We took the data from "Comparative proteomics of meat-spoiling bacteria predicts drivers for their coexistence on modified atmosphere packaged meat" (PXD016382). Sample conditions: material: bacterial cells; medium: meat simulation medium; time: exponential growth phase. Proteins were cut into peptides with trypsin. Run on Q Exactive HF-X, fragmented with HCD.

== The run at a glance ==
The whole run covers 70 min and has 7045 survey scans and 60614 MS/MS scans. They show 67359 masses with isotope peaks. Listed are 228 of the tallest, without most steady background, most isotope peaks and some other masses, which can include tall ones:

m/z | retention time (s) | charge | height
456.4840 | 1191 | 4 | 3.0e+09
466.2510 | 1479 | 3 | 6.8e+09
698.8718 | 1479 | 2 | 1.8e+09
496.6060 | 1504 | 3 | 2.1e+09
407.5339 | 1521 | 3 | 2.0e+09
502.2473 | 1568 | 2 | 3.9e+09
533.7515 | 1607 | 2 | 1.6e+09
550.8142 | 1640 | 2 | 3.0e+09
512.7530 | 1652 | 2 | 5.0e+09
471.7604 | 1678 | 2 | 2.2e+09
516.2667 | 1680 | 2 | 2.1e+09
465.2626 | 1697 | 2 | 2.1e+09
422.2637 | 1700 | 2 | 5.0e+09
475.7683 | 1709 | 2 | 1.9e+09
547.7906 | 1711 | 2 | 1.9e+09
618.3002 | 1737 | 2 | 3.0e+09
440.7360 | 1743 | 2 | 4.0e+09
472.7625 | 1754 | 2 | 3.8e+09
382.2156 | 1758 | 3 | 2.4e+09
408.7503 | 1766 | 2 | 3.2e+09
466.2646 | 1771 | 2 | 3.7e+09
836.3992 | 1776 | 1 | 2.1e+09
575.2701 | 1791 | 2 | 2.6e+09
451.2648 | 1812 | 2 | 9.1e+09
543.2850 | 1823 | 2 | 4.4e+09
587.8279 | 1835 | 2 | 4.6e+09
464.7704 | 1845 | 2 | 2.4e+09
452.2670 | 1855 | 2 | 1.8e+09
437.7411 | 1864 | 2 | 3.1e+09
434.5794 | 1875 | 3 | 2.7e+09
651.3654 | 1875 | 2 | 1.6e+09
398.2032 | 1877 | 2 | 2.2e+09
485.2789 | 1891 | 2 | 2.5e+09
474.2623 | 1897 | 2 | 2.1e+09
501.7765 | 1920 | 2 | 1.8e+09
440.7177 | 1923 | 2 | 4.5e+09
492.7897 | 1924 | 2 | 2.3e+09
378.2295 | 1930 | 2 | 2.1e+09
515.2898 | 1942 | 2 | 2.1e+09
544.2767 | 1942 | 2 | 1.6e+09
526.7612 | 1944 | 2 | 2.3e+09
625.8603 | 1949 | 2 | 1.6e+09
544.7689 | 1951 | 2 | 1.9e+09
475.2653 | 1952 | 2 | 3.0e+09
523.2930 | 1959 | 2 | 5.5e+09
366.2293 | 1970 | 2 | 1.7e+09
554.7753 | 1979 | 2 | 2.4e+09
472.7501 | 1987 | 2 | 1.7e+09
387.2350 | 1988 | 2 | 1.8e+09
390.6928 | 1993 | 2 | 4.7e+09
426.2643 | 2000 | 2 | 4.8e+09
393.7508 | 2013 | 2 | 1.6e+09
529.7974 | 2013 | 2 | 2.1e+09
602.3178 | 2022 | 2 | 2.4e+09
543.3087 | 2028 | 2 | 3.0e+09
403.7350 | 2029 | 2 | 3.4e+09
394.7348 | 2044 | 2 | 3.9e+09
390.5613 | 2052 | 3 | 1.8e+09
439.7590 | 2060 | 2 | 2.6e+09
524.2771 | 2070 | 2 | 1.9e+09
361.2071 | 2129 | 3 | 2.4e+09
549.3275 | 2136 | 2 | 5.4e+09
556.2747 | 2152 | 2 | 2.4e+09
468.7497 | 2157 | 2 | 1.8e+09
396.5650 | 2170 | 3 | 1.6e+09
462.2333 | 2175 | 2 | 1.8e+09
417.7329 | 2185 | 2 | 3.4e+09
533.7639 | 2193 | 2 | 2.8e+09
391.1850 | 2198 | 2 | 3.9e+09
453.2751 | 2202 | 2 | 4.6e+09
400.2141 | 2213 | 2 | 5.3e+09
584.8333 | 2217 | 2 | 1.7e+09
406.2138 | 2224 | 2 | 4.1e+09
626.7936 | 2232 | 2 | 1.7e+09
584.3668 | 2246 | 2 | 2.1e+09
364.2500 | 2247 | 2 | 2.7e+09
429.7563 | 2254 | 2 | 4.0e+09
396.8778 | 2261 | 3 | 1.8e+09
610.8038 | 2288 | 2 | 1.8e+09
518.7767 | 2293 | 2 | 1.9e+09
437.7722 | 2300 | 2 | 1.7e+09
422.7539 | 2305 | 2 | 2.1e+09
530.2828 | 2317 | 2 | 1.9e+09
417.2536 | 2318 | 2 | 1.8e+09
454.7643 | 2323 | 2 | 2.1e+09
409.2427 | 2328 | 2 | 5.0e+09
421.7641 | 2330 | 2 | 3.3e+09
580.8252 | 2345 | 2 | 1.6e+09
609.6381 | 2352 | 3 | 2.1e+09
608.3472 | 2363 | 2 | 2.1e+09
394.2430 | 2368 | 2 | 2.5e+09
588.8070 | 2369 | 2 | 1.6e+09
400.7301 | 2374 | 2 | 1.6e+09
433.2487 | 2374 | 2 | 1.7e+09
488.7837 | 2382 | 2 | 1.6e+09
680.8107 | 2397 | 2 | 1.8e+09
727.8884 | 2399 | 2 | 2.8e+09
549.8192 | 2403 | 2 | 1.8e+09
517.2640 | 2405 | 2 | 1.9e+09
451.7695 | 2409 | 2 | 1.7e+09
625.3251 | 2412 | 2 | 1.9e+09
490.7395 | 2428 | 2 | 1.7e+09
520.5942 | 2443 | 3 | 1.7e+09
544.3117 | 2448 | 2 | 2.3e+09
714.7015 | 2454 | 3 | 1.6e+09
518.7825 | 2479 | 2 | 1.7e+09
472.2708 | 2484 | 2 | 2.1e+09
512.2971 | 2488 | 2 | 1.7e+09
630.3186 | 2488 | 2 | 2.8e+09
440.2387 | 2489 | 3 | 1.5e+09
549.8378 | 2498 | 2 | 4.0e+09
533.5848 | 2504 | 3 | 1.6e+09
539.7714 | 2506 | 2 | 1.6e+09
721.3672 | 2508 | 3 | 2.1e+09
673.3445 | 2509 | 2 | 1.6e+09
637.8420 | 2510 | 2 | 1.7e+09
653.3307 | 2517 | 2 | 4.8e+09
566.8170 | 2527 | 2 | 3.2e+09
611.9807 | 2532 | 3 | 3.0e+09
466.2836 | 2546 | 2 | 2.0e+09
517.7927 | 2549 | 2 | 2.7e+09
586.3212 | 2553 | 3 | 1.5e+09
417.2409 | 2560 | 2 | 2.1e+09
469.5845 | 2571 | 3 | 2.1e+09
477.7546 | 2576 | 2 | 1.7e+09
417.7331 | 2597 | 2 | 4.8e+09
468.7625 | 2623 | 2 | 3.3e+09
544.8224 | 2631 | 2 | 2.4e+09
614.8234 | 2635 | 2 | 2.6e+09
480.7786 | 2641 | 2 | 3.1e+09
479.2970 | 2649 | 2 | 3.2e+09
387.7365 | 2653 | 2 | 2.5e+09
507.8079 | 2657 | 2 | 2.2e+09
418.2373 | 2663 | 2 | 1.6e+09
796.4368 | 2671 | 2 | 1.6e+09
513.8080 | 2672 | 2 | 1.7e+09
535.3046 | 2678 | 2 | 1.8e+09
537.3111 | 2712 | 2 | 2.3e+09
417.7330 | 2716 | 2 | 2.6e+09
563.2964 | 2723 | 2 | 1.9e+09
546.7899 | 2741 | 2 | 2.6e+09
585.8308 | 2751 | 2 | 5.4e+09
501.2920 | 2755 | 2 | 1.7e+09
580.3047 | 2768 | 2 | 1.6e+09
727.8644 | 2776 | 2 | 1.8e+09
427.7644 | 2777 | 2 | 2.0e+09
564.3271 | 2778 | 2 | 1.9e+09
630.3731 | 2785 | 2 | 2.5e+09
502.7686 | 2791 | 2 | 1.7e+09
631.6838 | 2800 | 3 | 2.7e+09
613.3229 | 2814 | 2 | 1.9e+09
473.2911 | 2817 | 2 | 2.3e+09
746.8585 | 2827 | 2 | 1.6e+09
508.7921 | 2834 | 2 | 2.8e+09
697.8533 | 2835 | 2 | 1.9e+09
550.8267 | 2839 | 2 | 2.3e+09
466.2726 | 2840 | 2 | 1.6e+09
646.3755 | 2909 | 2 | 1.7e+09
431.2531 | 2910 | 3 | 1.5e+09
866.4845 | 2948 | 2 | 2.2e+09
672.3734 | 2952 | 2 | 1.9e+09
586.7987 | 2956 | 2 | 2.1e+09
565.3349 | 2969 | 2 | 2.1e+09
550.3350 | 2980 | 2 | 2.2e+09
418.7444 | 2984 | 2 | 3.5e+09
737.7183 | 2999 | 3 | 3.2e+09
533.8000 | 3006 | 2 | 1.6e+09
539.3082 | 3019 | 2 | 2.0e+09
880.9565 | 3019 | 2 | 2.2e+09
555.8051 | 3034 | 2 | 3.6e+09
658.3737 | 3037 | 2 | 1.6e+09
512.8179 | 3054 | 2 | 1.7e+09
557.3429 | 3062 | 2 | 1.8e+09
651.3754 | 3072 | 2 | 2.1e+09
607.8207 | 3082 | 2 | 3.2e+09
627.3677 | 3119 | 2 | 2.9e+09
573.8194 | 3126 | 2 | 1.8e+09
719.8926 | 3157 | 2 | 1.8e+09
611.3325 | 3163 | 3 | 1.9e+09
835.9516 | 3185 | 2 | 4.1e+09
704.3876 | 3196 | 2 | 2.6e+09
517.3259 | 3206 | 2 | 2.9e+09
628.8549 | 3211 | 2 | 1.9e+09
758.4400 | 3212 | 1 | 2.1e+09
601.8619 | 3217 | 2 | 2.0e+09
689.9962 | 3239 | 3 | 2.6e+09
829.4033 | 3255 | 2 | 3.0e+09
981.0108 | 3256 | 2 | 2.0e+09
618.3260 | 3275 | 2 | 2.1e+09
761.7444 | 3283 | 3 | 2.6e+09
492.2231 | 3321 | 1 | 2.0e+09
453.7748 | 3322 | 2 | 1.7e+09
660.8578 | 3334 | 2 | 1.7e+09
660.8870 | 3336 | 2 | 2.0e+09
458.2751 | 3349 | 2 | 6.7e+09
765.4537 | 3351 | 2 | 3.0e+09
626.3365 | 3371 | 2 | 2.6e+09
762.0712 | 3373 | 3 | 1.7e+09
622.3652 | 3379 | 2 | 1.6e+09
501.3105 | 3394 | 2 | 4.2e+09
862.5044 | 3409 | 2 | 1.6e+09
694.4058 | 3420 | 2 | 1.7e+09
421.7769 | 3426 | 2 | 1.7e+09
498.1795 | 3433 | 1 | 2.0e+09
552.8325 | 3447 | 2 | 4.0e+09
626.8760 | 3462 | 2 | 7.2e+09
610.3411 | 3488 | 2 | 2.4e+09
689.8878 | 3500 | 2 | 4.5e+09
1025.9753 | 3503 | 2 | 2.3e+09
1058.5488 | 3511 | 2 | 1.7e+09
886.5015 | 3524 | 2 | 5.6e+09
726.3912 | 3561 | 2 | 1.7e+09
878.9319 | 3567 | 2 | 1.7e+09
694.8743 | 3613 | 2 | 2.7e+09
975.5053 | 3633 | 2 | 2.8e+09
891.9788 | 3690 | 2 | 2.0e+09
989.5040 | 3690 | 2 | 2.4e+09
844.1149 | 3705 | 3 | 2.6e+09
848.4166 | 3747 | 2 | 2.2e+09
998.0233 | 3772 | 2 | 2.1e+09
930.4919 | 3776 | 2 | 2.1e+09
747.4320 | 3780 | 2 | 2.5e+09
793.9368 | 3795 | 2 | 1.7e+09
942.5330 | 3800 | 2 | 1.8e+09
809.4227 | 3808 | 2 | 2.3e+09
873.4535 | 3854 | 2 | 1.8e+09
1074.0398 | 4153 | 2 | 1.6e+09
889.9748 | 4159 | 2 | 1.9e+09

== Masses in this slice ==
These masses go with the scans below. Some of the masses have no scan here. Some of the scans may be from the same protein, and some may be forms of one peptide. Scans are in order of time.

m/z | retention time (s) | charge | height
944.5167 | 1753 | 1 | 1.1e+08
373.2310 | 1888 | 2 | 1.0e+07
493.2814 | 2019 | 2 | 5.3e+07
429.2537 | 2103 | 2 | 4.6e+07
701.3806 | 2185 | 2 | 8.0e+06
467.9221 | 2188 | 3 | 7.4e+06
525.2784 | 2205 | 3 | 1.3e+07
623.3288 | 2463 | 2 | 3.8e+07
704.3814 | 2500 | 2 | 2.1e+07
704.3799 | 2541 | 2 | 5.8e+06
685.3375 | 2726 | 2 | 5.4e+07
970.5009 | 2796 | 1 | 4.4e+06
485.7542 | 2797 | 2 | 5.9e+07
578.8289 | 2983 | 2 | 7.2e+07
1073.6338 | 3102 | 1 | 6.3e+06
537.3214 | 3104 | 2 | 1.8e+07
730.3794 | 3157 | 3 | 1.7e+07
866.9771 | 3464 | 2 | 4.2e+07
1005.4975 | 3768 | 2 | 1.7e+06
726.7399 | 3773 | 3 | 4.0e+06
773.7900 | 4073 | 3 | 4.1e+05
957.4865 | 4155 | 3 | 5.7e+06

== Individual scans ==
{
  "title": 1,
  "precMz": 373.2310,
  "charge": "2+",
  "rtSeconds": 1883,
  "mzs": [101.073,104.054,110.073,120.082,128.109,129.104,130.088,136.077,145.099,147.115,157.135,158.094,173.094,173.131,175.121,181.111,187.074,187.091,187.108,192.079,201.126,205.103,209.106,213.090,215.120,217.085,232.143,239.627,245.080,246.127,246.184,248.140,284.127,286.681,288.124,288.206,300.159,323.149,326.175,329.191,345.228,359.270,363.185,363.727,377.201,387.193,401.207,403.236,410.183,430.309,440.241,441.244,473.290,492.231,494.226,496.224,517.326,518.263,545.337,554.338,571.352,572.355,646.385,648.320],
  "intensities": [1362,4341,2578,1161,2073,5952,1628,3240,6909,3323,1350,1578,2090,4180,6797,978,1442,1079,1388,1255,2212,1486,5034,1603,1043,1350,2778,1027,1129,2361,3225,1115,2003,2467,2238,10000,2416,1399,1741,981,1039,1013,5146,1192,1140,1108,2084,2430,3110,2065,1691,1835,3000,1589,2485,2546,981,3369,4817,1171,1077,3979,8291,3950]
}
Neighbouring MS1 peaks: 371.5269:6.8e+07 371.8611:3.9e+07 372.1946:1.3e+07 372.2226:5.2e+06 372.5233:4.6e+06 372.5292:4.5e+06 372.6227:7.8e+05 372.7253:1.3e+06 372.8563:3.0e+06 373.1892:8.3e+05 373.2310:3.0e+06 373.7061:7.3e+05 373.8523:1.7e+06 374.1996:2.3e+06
Best match: VTDALVK
Probability: 99%
Matched peaks:
ion	m/z
y(1)-H2O	129.10
y(1)-NH3	130.09
y(1)	147.12
a(2)	173.13
b(2)	201.13
y(2)	246.18
y(3)	359.27
b(4)	387.19
y(4)	430.31
y(5)	545.34
y(6)	646.39

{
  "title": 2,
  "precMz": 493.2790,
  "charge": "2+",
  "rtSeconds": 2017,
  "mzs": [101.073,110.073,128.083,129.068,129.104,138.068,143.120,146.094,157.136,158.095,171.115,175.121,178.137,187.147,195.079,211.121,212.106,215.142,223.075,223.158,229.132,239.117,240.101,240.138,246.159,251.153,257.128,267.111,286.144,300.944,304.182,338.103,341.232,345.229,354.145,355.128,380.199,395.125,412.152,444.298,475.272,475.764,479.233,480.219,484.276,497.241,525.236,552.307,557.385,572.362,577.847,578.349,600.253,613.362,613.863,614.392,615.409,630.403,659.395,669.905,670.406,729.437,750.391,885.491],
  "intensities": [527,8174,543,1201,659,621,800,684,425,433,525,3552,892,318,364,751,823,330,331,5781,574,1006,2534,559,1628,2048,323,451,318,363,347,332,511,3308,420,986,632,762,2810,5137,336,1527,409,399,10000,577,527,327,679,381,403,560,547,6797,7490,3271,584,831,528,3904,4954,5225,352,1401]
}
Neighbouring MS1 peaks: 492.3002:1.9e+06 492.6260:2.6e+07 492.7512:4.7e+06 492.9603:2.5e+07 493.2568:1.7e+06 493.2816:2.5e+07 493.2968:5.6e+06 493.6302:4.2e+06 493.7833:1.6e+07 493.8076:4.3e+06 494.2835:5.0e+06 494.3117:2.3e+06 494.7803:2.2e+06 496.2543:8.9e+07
Best match: QQDGLVVAR
Probability: 90%
Matched peaks:
ion	m/z
a(1)	101.07
int. GL-CO	143.12
y(1)-NH3	158.10
int. GL	171.12
y(1)	175.12
a(2)	229.13
b(2)-H2O	239.12
b(2)-NH3	240.10
y(2)	246.16
b(2)	257.13
int. DGL	286.14
y(3)	345.23
b(3)-H2O	354.15
b(3)-NH3	355.13
b(4)-NH3	412.15
y(4)	444.30
precursor-H2O++	484.28
b(5)-NH3	525.24
y(5)	557.39
y(7)	729.44

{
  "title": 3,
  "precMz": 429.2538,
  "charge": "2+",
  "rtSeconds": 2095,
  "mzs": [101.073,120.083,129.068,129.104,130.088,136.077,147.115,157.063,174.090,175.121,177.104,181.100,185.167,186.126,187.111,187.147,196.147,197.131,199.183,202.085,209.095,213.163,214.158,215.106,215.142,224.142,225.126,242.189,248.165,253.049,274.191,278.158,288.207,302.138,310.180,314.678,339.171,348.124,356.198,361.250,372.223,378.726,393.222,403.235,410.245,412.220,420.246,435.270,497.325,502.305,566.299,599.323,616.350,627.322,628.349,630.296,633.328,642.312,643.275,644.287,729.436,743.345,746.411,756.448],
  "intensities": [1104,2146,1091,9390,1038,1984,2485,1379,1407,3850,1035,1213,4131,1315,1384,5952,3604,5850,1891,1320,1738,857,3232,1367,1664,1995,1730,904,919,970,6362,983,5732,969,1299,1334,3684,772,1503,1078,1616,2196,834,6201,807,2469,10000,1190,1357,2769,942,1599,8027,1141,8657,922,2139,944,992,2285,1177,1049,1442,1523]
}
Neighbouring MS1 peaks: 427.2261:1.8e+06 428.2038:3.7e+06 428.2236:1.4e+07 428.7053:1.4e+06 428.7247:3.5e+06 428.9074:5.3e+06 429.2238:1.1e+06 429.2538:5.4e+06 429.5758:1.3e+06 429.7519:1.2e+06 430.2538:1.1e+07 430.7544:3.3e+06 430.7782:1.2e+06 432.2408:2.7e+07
Best match: QLNVEVR
Probability: 90%
Matched peaks:
ion	m/z
a(1)	101.07
y(1)	175.12
a(2)	214.16
b(2)-H2O	224.14
b(2)-NH3	225.13
y(2)	274.19
b(3)-NH3	339.17
b(3)	356.20
y(3)	403.24
precursor-H2O++	420.25
y(4)	502.31
b(5)-H2O	566.30
y(5)-NH3	599.32
y(5)	616.35
y(6)	729.44

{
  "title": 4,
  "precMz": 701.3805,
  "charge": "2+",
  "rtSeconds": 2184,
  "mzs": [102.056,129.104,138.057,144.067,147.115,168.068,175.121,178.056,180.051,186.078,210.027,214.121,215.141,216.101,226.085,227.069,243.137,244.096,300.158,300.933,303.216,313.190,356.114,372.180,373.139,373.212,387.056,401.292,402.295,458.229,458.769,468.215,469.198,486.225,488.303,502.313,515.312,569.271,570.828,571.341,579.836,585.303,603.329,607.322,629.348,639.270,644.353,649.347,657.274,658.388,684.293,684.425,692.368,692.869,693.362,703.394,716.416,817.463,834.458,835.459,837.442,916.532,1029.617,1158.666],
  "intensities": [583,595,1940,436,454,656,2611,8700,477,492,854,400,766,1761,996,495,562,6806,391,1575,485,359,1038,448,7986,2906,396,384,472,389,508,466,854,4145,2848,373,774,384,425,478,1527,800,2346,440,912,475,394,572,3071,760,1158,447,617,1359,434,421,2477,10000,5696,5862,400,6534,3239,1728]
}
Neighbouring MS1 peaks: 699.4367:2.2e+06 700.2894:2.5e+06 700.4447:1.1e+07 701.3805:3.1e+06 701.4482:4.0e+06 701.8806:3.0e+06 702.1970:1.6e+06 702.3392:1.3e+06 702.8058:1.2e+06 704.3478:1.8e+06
Best match: NEELVTLDGQKR
Probability: 99%
Matched peaks:
ion	m/z
immonium E	102.06
y(1)	175.12
int. TL	215.14
a(2)	216.10
b(2)-H2O	226.09
b(2)-NH3	227.07
int. EL	243.14
b(2)	244.10
y(2)	303.22
b(3)-NH3	356.11
int. EEL	372.18
b(3)	373.14
a(4)	458.23
y(8)++	458.77
b(4)-H2O	468.22
b(4)-NH3	469.20
b(4)	486.23
y(4)	488.30
y(9)++	515.31
y(10)-H2O++	570.83
y(10)++	579.84
y(5)	603.33
y(11)++	644.35
precursor-H2O++	692.37
precursor-NH3++	692.87
y(6)	716.42
y(7)	817.46
y(8)	916.53
y(9)	1029.62
y(10)	1158.67

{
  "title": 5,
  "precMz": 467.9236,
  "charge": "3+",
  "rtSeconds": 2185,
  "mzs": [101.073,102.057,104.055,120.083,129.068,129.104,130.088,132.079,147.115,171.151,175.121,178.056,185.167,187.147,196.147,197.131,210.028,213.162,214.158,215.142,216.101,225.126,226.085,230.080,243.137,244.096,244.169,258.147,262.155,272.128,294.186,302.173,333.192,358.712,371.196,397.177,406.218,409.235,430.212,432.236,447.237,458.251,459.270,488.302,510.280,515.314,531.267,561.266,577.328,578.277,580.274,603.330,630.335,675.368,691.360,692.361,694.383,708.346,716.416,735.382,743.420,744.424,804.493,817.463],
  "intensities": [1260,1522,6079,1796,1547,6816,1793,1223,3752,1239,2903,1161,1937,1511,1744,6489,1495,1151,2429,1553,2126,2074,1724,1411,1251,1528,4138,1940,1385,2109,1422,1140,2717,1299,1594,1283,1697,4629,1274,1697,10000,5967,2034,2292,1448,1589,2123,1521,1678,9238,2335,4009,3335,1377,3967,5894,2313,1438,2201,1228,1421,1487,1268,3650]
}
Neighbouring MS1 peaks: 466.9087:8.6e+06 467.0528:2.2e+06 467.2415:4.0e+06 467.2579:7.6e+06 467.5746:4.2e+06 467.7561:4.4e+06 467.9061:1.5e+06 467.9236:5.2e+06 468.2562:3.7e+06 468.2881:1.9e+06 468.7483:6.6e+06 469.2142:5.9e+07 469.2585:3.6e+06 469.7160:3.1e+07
Same neutral mass as scan 4, at another charge and at about the same time. The peaks in common include scan 4's b(2), y(1), y(4), y(5), y(6), y(7) and y(9)++.
Best match: NEELVTLDGQKR
Probability: 99%
Matched peaks:
ion	m/z
immonium Q	101.07
immonium E	102.06
y(1)	175.12
a(2)	216.10
b(2)-H2O	226.09
b(2)	244.10
y(6)++	358.71
y(7)++	409.24
y(4)	488.30
y(9)++	515.31
y(5)	603.33
y(6)	716.42
y(7)	817.46

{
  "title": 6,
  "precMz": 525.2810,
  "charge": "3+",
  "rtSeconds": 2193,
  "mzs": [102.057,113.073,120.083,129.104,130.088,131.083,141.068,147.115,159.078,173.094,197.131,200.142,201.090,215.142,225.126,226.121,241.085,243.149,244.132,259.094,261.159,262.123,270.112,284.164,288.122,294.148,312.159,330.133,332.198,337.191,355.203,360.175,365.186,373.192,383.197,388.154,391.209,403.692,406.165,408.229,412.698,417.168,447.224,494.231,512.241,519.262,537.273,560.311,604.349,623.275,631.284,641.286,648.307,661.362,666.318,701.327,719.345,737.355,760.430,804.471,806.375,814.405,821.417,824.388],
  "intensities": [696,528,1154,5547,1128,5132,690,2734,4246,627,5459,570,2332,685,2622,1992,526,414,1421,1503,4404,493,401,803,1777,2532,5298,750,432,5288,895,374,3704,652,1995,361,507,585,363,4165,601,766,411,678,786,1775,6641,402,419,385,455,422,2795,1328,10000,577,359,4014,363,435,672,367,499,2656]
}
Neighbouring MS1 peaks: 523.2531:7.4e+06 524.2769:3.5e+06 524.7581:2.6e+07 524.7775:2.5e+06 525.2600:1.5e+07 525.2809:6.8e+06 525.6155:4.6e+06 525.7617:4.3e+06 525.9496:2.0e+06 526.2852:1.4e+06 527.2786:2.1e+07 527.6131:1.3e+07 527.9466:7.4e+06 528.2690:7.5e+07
Best match: AEKNEELVTLDGQK
Probability: 99%
Matched peaks:
ion	m/z
immonium E	102.06
y(1)-H2O	129.10
y(1)-NH3	130.09
y(1)	147.12
a(2)	173.09
b(2)	201.09
b(3)-NH3	312.16
y(3)	332.20
y(4)	447.22
y(5)	560.31
y(6)	661.36
y(7)	760.43
b(7)	814.41

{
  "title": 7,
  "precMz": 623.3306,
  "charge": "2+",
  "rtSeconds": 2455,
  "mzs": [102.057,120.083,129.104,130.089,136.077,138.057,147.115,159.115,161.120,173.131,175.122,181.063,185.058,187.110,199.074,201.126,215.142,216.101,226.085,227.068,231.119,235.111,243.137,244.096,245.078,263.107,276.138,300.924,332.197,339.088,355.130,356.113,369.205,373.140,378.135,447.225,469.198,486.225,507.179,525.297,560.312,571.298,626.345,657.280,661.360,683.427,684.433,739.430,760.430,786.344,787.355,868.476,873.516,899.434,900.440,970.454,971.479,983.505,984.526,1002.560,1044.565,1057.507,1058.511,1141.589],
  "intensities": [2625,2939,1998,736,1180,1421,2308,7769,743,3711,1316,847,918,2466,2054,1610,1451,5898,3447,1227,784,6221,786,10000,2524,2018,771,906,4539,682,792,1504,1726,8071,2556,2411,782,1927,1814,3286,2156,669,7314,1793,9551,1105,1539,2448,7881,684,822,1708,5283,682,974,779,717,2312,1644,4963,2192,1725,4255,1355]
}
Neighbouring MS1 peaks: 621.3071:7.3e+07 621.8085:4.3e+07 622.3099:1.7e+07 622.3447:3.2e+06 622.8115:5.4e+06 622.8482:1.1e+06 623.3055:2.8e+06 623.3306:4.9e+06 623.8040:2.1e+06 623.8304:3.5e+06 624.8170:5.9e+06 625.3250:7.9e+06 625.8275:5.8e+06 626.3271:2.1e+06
Against scan 4, this peptide measures about 156.10 Da lighter. Recurring here: scan 4's b(2), b(3) and b(4). Shifted by that mass: that scan's y(2) to 147.12 (y(1) here), y(4) to 332.20 (y(3) here), y(5) to 447.23 (y(4) here), y(6) to 560.31 (y(5) here), y(7) to 661.36 (y(6) here).
Best match: NEELVTLDGQK
Probability: 99%
Matched peaks:
ion	m/z
immonium E	102.06
y(1)-H2O	129.10
y(1)-NH3	130.09
y(1)	147.12
int. VT-CO	173.13
int. VT	201.13
int. TL	215.14
a(2)	216.10
b(2)-H2O	226.09
b(2)-NH3	227.07
int. EL	243.14
b(2)	244.10
y(3)	332.20
b(3)-H2O	355.13
b(3)-NH3	356.11
b(3)	373.14
y(4)	447.23
b(4)-NH3	469.20
b(4)	486.23
y(5)	560.31
y(6)	661.36
y(7)	760.43
y(8)	873.52
b(9)	971.48
y(9)	1002.56

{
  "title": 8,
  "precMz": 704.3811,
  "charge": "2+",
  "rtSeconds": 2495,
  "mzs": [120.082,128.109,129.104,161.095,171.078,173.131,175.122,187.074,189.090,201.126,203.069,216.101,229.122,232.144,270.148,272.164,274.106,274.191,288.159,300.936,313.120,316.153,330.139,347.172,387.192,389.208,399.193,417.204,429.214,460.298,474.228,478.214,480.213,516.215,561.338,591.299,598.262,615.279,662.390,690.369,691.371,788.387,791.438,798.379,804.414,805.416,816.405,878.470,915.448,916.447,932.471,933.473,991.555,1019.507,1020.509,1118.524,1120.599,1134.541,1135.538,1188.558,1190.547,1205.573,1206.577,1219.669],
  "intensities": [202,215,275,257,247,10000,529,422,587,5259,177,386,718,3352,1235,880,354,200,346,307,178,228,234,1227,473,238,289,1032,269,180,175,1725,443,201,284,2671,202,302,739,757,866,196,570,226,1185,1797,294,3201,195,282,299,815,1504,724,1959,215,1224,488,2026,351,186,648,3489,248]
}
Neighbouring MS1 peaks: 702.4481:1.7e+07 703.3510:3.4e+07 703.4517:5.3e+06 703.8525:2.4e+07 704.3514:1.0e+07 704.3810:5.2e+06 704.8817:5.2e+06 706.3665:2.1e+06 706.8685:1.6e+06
Best match: TSVEISETTTLAR
Probability: 99%
Matched peaks:
ion	m/z
a(2)	161.10
b(2)-H2O	171.08
y(1)	175.12
b(2)	189.09
b(3)-H2O	270.15
b(3)	288.16
int. SVE	316.15
a(4)	389.21
b(4)-H2O	399.19
b(4)	417.20
y(4)	460.30
y(5)	561.34
y(6)	662.39
y(7)	791.44
y(8)	878.47
y(9)	991.56
y(10)	1120.60
y(11)	1219.67

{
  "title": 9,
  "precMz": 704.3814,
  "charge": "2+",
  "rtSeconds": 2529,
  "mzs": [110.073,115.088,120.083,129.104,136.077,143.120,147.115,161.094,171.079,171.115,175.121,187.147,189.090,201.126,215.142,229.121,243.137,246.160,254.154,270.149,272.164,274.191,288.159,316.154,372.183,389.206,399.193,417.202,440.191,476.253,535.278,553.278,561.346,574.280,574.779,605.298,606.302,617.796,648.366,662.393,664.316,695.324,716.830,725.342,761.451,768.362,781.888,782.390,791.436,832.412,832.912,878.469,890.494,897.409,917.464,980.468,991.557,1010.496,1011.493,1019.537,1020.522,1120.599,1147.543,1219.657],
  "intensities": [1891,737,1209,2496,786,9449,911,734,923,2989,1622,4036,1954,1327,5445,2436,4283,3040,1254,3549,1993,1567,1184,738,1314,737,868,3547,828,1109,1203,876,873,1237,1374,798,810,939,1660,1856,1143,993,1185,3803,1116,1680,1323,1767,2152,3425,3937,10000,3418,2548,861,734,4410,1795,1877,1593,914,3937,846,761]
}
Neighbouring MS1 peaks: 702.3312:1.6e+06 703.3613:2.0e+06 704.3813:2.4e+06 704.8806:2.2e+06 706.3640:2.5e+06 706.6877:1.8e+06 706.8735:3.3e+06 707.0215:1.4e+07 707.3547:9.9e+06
The same precursor as scan 8. The peaks in common include that scan's y(1), y(5), y(6), y(7), y(8), y(9), y(10) and y(11).
Best match: TSVEISETTTLAR
Probability: 99%
Matched peaks:
ion	m/z
a(2)	161.09
b(2)-H2O	171.08
y(1)	175.12
b(2)	189.09
y(2)	246.16
b(3)-H2O	270.15
b(3)	288.16
int. SVE	316.15
a(4)	389.21
b(4)-H2O	399.19
b(4)	417.20
y(5)	561.35
y(6)	662.39
y(7)	791.44
y(8)	878.47
y(9)	991.56
y(10)	1120.60
y(11)	1219.66

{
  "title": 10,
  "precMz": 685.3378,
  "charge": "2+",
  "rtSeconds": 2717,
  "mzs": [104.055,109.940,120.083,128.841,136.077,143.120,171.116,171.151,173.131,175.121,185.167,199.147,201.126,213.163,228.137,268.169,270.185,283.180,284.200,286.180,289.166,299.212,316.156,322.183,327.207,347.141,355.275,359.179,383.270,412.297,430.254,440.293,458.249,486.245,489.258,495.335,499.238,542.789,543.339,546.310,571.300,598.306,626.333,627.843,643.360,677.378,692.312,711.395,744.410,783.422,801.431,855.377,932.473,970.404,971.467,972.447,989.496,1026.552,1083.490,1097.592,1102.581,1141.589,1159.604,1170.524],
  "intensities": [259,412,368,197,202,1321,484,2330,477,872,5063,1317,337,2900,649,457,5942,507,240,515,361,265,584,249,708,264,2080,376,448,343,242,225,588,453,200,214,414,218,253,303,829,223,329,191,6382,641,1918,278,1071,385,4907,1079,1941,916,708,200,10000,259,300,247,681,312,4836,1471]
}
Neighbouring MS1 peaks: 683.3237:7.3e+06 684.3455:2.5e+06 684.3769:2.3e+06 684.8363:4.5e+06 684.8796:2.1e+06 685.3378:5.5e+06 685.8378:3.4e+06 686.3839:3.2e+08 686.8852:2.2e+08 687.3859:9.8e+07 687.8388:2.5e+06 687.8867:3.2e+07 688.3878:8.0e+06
Best match: VVSLDYPMSSDR picked at isotope +1
Probability: 90%
Matched peaks:
ion	m/z
immonium M	104.06
immonium Y	136.08
a(2)	171.15
y(1)	175.12
b(2)	199.15
b(3)-H2O	268.17
b(3)	286.18
y(6)	692.31
y(7)	855.38
y(8)	970.40
y(9)	1083.49
y(10)	1170.52

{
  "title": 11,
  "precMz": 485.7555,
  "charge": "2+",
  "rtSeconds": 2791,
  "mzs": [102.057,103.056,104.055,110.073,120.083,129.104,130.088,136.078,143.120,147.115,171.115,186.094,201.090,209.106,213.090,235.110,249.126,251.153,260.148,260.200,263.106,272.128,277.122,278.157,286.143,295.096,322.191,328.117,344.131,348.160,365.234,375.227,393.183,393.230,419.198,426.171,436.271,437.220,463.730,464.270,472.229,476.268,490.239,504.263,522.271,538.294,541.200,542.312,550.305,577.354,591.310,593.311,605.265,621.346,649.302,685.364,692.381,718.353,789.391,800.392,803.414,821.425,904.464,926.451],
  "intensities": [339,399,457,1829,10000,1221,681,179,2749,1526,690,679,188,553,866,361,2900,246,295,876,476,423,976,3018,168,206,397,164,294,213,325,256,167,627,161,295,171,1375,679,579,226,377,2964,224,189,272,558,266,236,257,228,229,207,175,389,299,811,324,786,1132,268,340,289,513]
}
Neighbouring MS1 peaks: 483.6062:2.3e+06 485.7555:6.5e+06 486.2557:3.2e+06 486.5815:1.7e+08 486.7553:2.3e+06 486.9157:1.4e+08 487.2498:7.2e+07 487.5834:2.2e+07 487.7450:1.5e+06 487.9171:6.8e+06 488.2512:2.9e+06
Best match: AVDFYDIK
Probability: 99%
Matched peaks:
ion	m/z
immonium F	120.08
y(1)-H2O	129.10
y(1)-NH3	130.09
immonium Y	136.08
a(2)	143.12
y(1)	147.12
b(2)	171.12
y(2)	260.20
b(3)	286.14
y(3)	375.23
int. DFY	426.17
y(4)	538.29
int. DFYD	541.20
y(5)	685.36
y(6)	800.39

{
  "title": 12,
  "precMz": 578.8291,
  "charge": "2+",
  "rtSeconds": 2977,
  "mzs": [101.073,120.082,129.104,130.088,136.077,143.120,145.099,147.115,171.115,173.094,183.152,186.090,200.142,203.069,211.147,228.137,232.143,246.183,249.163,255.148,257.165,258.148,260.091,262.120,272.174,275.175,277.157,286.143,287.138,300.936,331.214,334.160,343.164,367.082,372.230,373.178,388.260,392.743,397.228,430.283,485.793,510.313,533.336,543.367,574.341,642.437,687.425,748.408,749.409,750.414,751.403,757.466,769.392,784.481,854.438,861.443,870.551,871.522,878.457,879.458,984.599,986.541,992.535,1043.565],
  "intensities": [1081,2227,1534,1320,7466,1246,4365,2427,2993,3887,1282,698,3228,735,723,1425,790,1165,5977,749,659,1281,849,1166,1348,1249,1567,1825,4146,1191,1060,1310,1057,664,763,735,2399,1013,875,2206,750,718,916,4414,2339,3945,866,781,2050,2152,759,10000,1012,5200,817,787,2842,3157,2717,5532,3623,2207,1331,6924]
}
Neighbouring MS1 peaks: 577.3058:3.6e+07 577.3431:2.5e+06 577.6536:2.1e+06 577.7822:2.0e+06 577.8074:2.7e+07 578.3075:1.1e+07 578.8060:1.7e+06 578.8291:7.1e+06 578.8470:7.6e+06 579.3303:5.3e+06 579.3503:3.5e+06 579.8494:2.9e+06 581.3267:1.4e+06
Best match: IGDSPLWLQK
Probability: 99%
Matched peaks:
ion	m/z
immonium Q	101.07
y(1)-H2O	129.10
y(1)-NH3	130.09
a(2)	143.12
y(1)	147.12
b(2)	171.12
y(2)-H2O	257.17
a(3)	258.15
int. GDS	260.09
y(2)	275.18
b(3)	286.14
b(4)	373.18
y(3)	388.26
y(6)++	392.74
int. PLW	397.23
int. PLWL	510.31
y(4)	574.34
y(5)	687.43
b(7)	769.39
y(6)	784.48
y(7)	871.52
y(8)	986.54
b(9)-H2O	992.54
y(9)	1043.57

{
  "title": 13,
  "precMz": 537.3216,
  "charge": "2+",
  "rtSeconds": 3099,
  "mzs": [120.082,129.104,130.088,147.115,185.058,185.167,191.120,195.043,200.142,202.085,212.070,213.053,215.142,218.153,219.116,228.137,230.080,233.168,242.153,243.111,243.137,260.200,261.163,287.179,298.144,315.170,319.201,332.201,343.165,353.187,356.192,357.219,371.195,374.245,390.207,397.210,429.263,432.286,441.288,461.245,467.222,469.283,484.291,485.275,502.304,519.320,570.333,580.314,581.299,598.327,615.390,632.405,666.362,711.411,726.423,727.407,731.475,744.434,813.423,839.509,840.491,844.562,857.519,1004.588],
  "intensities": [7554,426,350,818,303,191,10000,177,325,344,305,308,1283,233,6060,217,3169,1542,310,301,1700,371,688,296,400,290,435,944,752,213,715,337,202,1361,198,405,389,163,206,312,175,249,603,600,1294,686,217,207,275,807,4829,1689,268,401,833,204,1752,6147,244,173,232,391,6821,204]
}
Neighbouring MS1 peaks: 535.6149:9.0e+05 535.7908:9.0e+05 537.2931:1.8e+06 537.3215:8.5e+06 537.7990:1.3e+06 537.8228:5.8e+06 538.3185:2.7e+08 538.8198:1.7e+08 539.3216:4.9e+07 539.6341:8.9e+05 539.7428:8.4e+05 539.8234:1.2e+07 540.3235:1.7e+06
Best match: DNIVLSLTAK
Probability: 99%
Matched peaks:
ion	m/z
y(1)-H2O	129.10
y(1)-NH3	130.09
y(1)	147.12
y(2)-H2O	200.14
a(2)	202.09
b(2)-H2O	212.07
b(2)-NH3	213.05
y(2)	218.15
b(2)	230.08
a(3)	315.17
y(3)	319.20
b(3)	343.17
y(4)	432.29
y(5)	519.32
y(6)	632.41
y(7)	731.48
y(8)	844.56
Further peaks fit a co-eluting peptide: AFLELQNIK/2 at m/z 538.32, with b(2) 219.12, y(2) 260.20, b(3) 332.20, y(3) 374.25, b(4) 461.25, y(4) 502.30, y(5) 615.39, y(6) 744.43, y(7) 857.52, y(8) 1004.59

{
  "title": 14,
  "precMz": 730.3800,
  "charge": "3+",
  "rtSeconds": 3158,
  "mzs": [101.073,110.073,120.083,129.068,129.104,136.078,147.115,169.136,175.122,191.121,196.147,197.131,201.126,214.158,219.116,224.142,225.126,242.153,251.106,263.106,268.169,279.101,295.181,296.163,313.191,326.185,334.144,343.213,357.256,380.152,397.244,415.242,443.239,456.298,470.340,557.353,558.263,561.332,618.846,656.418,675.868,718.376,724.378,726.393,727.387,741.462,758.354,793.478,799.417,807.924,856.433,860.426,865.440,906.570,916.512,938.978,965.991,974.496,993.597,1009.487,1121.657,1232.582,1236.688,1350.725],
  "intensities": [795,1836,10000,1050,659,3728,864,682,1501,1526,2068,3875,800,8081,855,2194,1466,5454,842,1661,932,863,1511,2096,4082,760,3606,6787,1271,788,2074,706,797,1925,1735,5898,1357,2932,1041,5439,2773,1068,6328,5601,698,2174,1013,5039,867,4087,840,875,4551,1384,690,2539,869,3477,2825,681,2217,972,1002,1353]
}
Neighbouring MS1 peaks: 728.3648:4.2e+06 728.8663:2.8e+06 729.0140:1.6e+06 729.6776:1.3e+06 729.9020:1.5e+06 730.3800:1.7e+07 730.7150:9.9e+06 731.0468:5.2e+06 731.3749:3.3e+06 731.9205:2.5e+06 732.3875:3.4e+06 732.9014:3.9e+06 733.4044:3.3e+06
Best match: QLAFDYTNDGASLHVTLPAR
Probability: 99%
Matched peaks:
ion	m/z
a(1)	101.07
immonium H	110.07
immonium F	120.08
int. GA	129.07
immonium Y	136.08
y(1)	175.12
int. AF-CO	191.12
int. SL	201.13
a(2)	214.16
int. AF	219.12
b(2)-H2O	224.14
b(2)-NH3	225.13
b(2)	242.15
int. DY-CO	251.11
int. FD	263.11
int. DY	279.10
b(3)-H2O	295.18
b(3)-NH3	296.16
b(3)	313.19
y(3)-NH3	326.19
int. AFD	334.14
y(3)	343.21
int. DYT	380.15
y(7)++	397.24
b(4)-NH3	443.24
y(4)	456.30
y(5)	557.35
b(5)-NH3	558.26
y(11)++	561.33
y(12)++	618.85
y(6)	656.42
y(13)++	675.87
precursor-H2O+++	724.38
y(14)++	726.39
b(14)-H2O++	758.35
y(7)	793.48
y(15)-NH3++	799.42
y(15)++	807.92
y(16)-H2O++	856.43
y(16)++	865.44
y(8)	906.57
y(17)++	938.98
y(18)++	974.50
y(9)	993.60
y(11)	1121.66
y(12)	1236.69
y(13)	1350.73

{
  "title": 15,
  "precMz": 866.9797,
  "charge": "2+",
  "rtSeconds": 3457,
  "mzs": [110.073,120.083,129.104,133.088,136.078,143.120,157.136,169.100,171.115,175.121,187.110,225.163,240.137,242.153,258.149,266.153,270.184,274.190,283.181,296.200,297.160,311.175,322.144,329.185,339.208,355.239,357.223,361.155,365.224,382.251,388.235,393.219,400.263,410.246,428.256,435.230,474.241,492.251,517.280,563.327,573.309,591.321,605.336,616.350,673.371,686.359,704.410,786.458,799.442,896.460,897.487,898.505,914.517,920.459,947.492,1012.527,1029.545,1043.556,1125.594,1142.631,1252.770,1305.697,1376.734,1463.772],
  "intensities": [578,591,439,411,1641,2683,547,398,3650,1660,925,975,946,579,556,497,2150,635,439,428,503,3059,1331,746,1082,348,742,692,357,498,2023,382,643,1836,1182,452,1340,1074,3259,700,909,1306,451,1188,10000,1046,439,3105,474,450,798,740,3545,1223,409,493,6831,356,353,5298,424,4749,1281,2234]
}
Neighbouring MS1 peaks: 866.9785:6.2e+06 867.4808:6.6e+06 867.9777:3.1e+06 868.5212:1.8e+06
Best match: GIVSAYLDQIGVENVR
Probability: 99%
Matched peaks:
ion	m/z
immonium Y	136.08
a(2)	143.12
int. VS-H2O	169.10
b(2)	171.12
y(1)	175.12
int. VS	187.11
int. VSA-H2O	240.14
int. QI	242.15
int. VSA	258.15
b(3)	270.18
y(2)	274.19
int. SAY	322.14
b(4)-H2O	339.21
y(3)	388.24
a(5)	400.26
b(5)-H2O	410.25
b(5)	428.26
int. SAYL	435.23
y(4)	517.28
a(6)	563.33
b(6)-H2O	573.31
b(6)	591.32
y(5)	616.35
y(6)	673.37
b(7)	704.41
y(7)	786.46
y(8)-NH3	897.49
y(8)	914.52
b(9)	947.49
y(9)-NH3	1012.53
y(9)	1029.55
b(10)-NH3	1043.56
y(10)	1142.63
y(11)	1305.70
y(12)	1376.73
y(13)	1463.77

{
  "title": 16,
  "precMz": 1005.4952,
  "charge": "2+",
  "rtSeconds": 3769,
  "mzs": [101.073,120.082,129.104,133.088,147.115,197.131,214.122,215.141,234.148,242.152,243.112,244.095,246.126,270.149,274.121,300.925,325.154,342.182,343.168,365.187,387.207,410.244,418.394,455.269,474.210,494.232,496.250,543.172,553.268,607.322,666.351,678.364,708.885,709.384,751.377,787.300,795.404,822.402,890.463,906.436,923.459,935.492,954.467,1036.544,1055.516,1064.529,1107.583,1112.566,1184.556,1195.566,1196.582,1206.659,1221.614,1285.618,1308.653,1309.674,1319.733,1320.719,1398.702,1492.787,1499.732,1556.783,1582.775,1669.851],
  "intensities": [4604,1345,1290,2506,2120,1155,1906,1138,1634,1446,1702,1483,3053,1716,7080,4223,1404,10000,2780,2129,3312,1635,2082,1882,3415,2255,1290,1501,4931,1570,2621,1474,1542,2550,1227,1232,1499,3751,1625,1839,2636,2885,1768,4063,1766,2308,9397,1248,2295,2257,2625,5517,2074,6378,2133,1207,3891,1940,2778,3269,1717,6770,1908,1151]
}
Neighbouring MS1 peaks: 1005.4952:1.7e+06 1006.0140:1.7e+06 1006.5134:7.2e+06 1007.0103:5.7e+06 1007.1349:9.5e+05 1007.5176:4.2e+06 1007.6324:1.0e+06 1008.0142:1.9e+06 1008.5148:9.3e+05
Best match: GEDSNGMLVALQEIGFDSK
Probability: 99%
Matched peaks:
ion	m/z
immonium Q	101.07
immonium F	120.08
y(1)-H2O	129.10
y(1)	147.12
y(2)	234.15
y(4)	496.25
b(6)-NH3	543.17
y(5)	553.27
y(6)	666.35
b(8)-NH3	787.30
y(7)	795.40
y(8)-NH3	906.44
y(8)	923.46
y(9)	1036.54
y(10)	1107.58
y(11)	1206.66
y(12)	1319.73

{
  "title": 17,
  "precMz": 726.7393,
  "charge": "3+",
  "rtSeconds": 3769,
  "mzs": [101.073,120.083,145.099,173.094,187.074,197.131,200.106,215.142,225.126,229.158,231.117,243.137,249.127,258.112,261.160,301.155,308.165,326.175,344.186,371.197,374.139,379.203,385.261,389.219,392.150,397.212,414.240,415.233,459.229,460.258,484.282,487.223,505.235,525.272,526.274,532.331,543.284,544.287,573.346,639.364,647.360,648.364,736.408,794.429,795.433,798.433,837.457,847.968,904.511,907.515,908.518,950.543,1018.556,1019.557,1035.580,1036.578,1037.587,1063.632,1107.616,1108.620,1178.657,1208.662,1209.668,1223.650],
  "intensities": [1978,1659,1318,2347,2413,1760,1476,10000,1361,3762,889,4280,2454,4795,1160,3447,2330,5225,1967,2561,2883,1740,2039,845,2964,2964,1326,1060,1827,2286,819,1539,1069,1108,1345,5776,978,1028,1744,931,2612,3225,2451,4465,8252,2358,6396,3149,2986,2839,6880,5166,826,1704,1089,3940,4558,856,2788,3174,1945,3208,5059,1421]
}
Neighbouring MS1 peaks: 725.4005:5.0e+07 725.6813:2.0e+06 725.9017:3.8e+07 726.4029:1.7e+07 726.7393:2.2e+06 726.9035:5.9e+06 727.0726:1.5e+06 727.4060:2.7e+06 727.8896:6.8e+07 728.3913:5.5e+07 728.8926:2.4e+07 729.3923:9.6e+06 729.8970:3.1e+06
Best match: DAALLVDESVQHAVIETVIR
Probability: 90%
Matched peaks:
ion	m/z
immonium Q	101.07
b(2)	187.07
b(3)	258.11
b(4)	371.20
b(5)	484.28
y(14)++	798.43
y(15)++	847.97
y(16)++	904.51

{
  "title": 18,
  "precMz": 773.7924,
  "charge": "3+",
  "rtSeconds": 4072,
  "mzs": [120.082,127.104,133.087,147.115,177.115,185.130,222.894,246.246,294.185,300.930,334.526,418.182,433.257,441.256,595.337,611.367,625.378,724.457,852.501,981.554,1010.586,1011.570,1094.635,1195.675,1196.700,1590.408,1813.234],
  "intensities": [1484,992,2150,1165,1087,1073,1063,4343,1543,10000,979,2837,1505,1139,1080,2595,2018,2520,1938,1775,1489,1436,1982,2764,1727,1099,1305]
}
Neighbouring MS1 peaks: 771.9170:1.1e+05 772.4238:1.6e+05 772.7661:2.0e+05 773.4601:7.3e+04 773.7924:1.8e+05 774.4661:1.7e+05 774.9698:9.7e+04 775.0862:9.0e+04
Best match: RVNQILGTQLTLENIALFFK picked at isotope +1
Probability: 99%
Matched peaks:
ion	m/z
immonium F	120.08
y(1)	147.12
int. IA	185.13
y(2)	294.19
b(8)-NH3++	433.26
y(3)	441.26
b(5)	611.37
y(5)	625.38
b(6)	724.46
y(7)	852.50
y(8)	981.55
b(9)	1010.59
y(9)	1094.64
y(10)	1195.68

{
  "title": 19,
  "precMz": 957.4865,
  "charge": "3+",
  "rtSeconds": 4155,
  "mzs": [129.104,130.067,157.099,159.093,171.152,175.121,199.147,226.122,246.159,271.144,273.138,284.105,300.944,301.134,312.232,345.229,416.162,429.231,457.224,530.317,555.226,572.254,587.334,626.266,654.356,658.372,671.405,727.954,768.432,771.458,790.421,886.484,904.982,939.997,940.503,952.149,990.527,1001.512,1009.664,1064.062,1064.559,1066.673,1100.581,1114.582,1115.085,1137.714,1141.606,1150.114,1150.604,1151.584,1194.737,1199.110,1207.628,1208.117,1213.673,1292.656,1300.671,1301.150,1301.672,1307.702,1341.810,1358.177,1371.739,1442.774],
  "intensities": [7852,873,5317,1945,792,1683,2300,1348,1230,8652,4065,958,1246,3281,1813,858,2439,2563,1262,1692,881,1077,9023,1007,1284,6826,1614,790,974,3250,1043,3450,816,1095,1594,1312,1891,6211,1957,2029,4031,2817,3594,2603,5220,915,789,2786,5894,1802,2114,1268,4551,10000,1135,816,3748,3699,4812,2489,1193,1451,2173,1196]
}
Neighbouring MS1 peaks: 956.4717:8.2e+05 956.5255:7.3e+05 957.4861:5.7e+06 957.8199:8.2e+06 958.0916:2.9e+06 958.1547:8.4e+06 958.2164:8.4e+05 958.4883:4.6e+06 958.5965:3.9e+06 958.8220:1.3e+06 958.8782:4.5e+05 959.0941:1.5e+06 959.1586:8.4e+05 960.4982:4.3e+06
Best match: GVNWDATFTALDHAASLVDDLAGGQVAR
Probability: 99%
Matched peaks:
ion	m/z
a(2)	129.10
b(2)	157.10
immonium W	159.09
y(1)	175.12
y(2)	246.16
b(3)	271.14
int. NW-CO	273.14
int. NW	301.13
y(3)	345.23
int. NWD	416.16
a(4)	429.23
b(4)	457.22
b(5)-NH3	555.23
b(5)	572.25
y(6)	587.33
b(6)-NH3	626.27
y(7)	658.37
y(8)	771.46
y(16)++	790.42
y(9)	886.48
y(19)++	940.00
y(19)++ isotope	940.50
y(20)++	990.53
y(10)	1001.51
y(21)++	1064.06
y(21)++ isotope	1064.56
y(11)	1100.58
y(22)++	1114.58
y(22)++ isotope	1115.09
y(24)-NH3++	1199.11
y(12)	1213.67
y(14)	1371.74
y(15)	1442.77

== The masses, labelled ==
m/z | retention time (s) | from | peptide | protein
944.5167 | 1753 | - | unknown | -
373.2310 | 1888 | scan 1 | VTDALVK | pheT
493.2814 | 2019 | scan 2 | QQDGLVVAR | pheT
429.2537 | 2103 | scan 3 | QLNVEVR | pheT
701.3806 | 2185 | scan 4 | NEELVTLDGQKR | pheT
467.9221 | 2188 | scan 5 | NEELVTLDGQKR | pheT
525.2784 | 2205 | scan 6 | AEKNEELVTLDGQK | pheT
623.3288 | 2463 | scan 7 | NEELVTLDGQK | pheT
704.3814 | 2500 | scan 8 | TSVEISETTTLAR | pheT
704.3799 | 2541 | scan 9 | TSVEISETTTLAR | pheT
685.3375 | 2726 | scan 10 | VVSLDYPMSSDR picked at isotope +1 | pheT
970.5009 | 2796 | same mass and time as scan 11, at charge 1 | AVDFYDIK | pheT
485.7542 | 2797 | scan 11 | AVDFYDIK | pheT
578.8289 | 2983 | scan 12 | IGDSPLWLQK | pheT
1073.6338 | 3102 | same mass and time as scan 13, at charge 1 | DNIVLSLTAK | pheT
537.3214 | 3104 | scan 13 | DNIVLSLTAK | pheT
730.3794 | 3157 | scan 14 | QLAFDYTNDGASLHVTLPAR | pheT
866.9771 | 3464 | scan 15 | GIVSAYLDQIGVENVR | pheT
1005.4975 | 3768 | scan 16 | GEDSNGMLVALQEIGFDSK | pheT
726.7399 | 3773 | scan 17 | DAALLVDESVQHAVIETVIR | pheT
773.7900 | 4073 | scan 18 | RVNQILGTQLTLENIALFFK picked at isotope +1 | pheT
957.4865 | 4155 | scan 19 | GVNWDATFTALDHAASLVDDLAGGQVAR | pheT

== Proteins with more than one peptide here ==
- Scans 1, 2, 3, 4, 5, 6, 7, 8, 9, 10, 11, 12, 13, 14, 15, 16, 17, 18 and 19: 17 peptides of Phenylalanine--tRNA ligase beta subunit (pheT, A0A9Q3SVY7). These scans cover residues 33-54, 122-140, 246-255, 301-315, 384-411, 422-471, 552-563, 635-658, 734-753 and 806-819 of its 819 residues.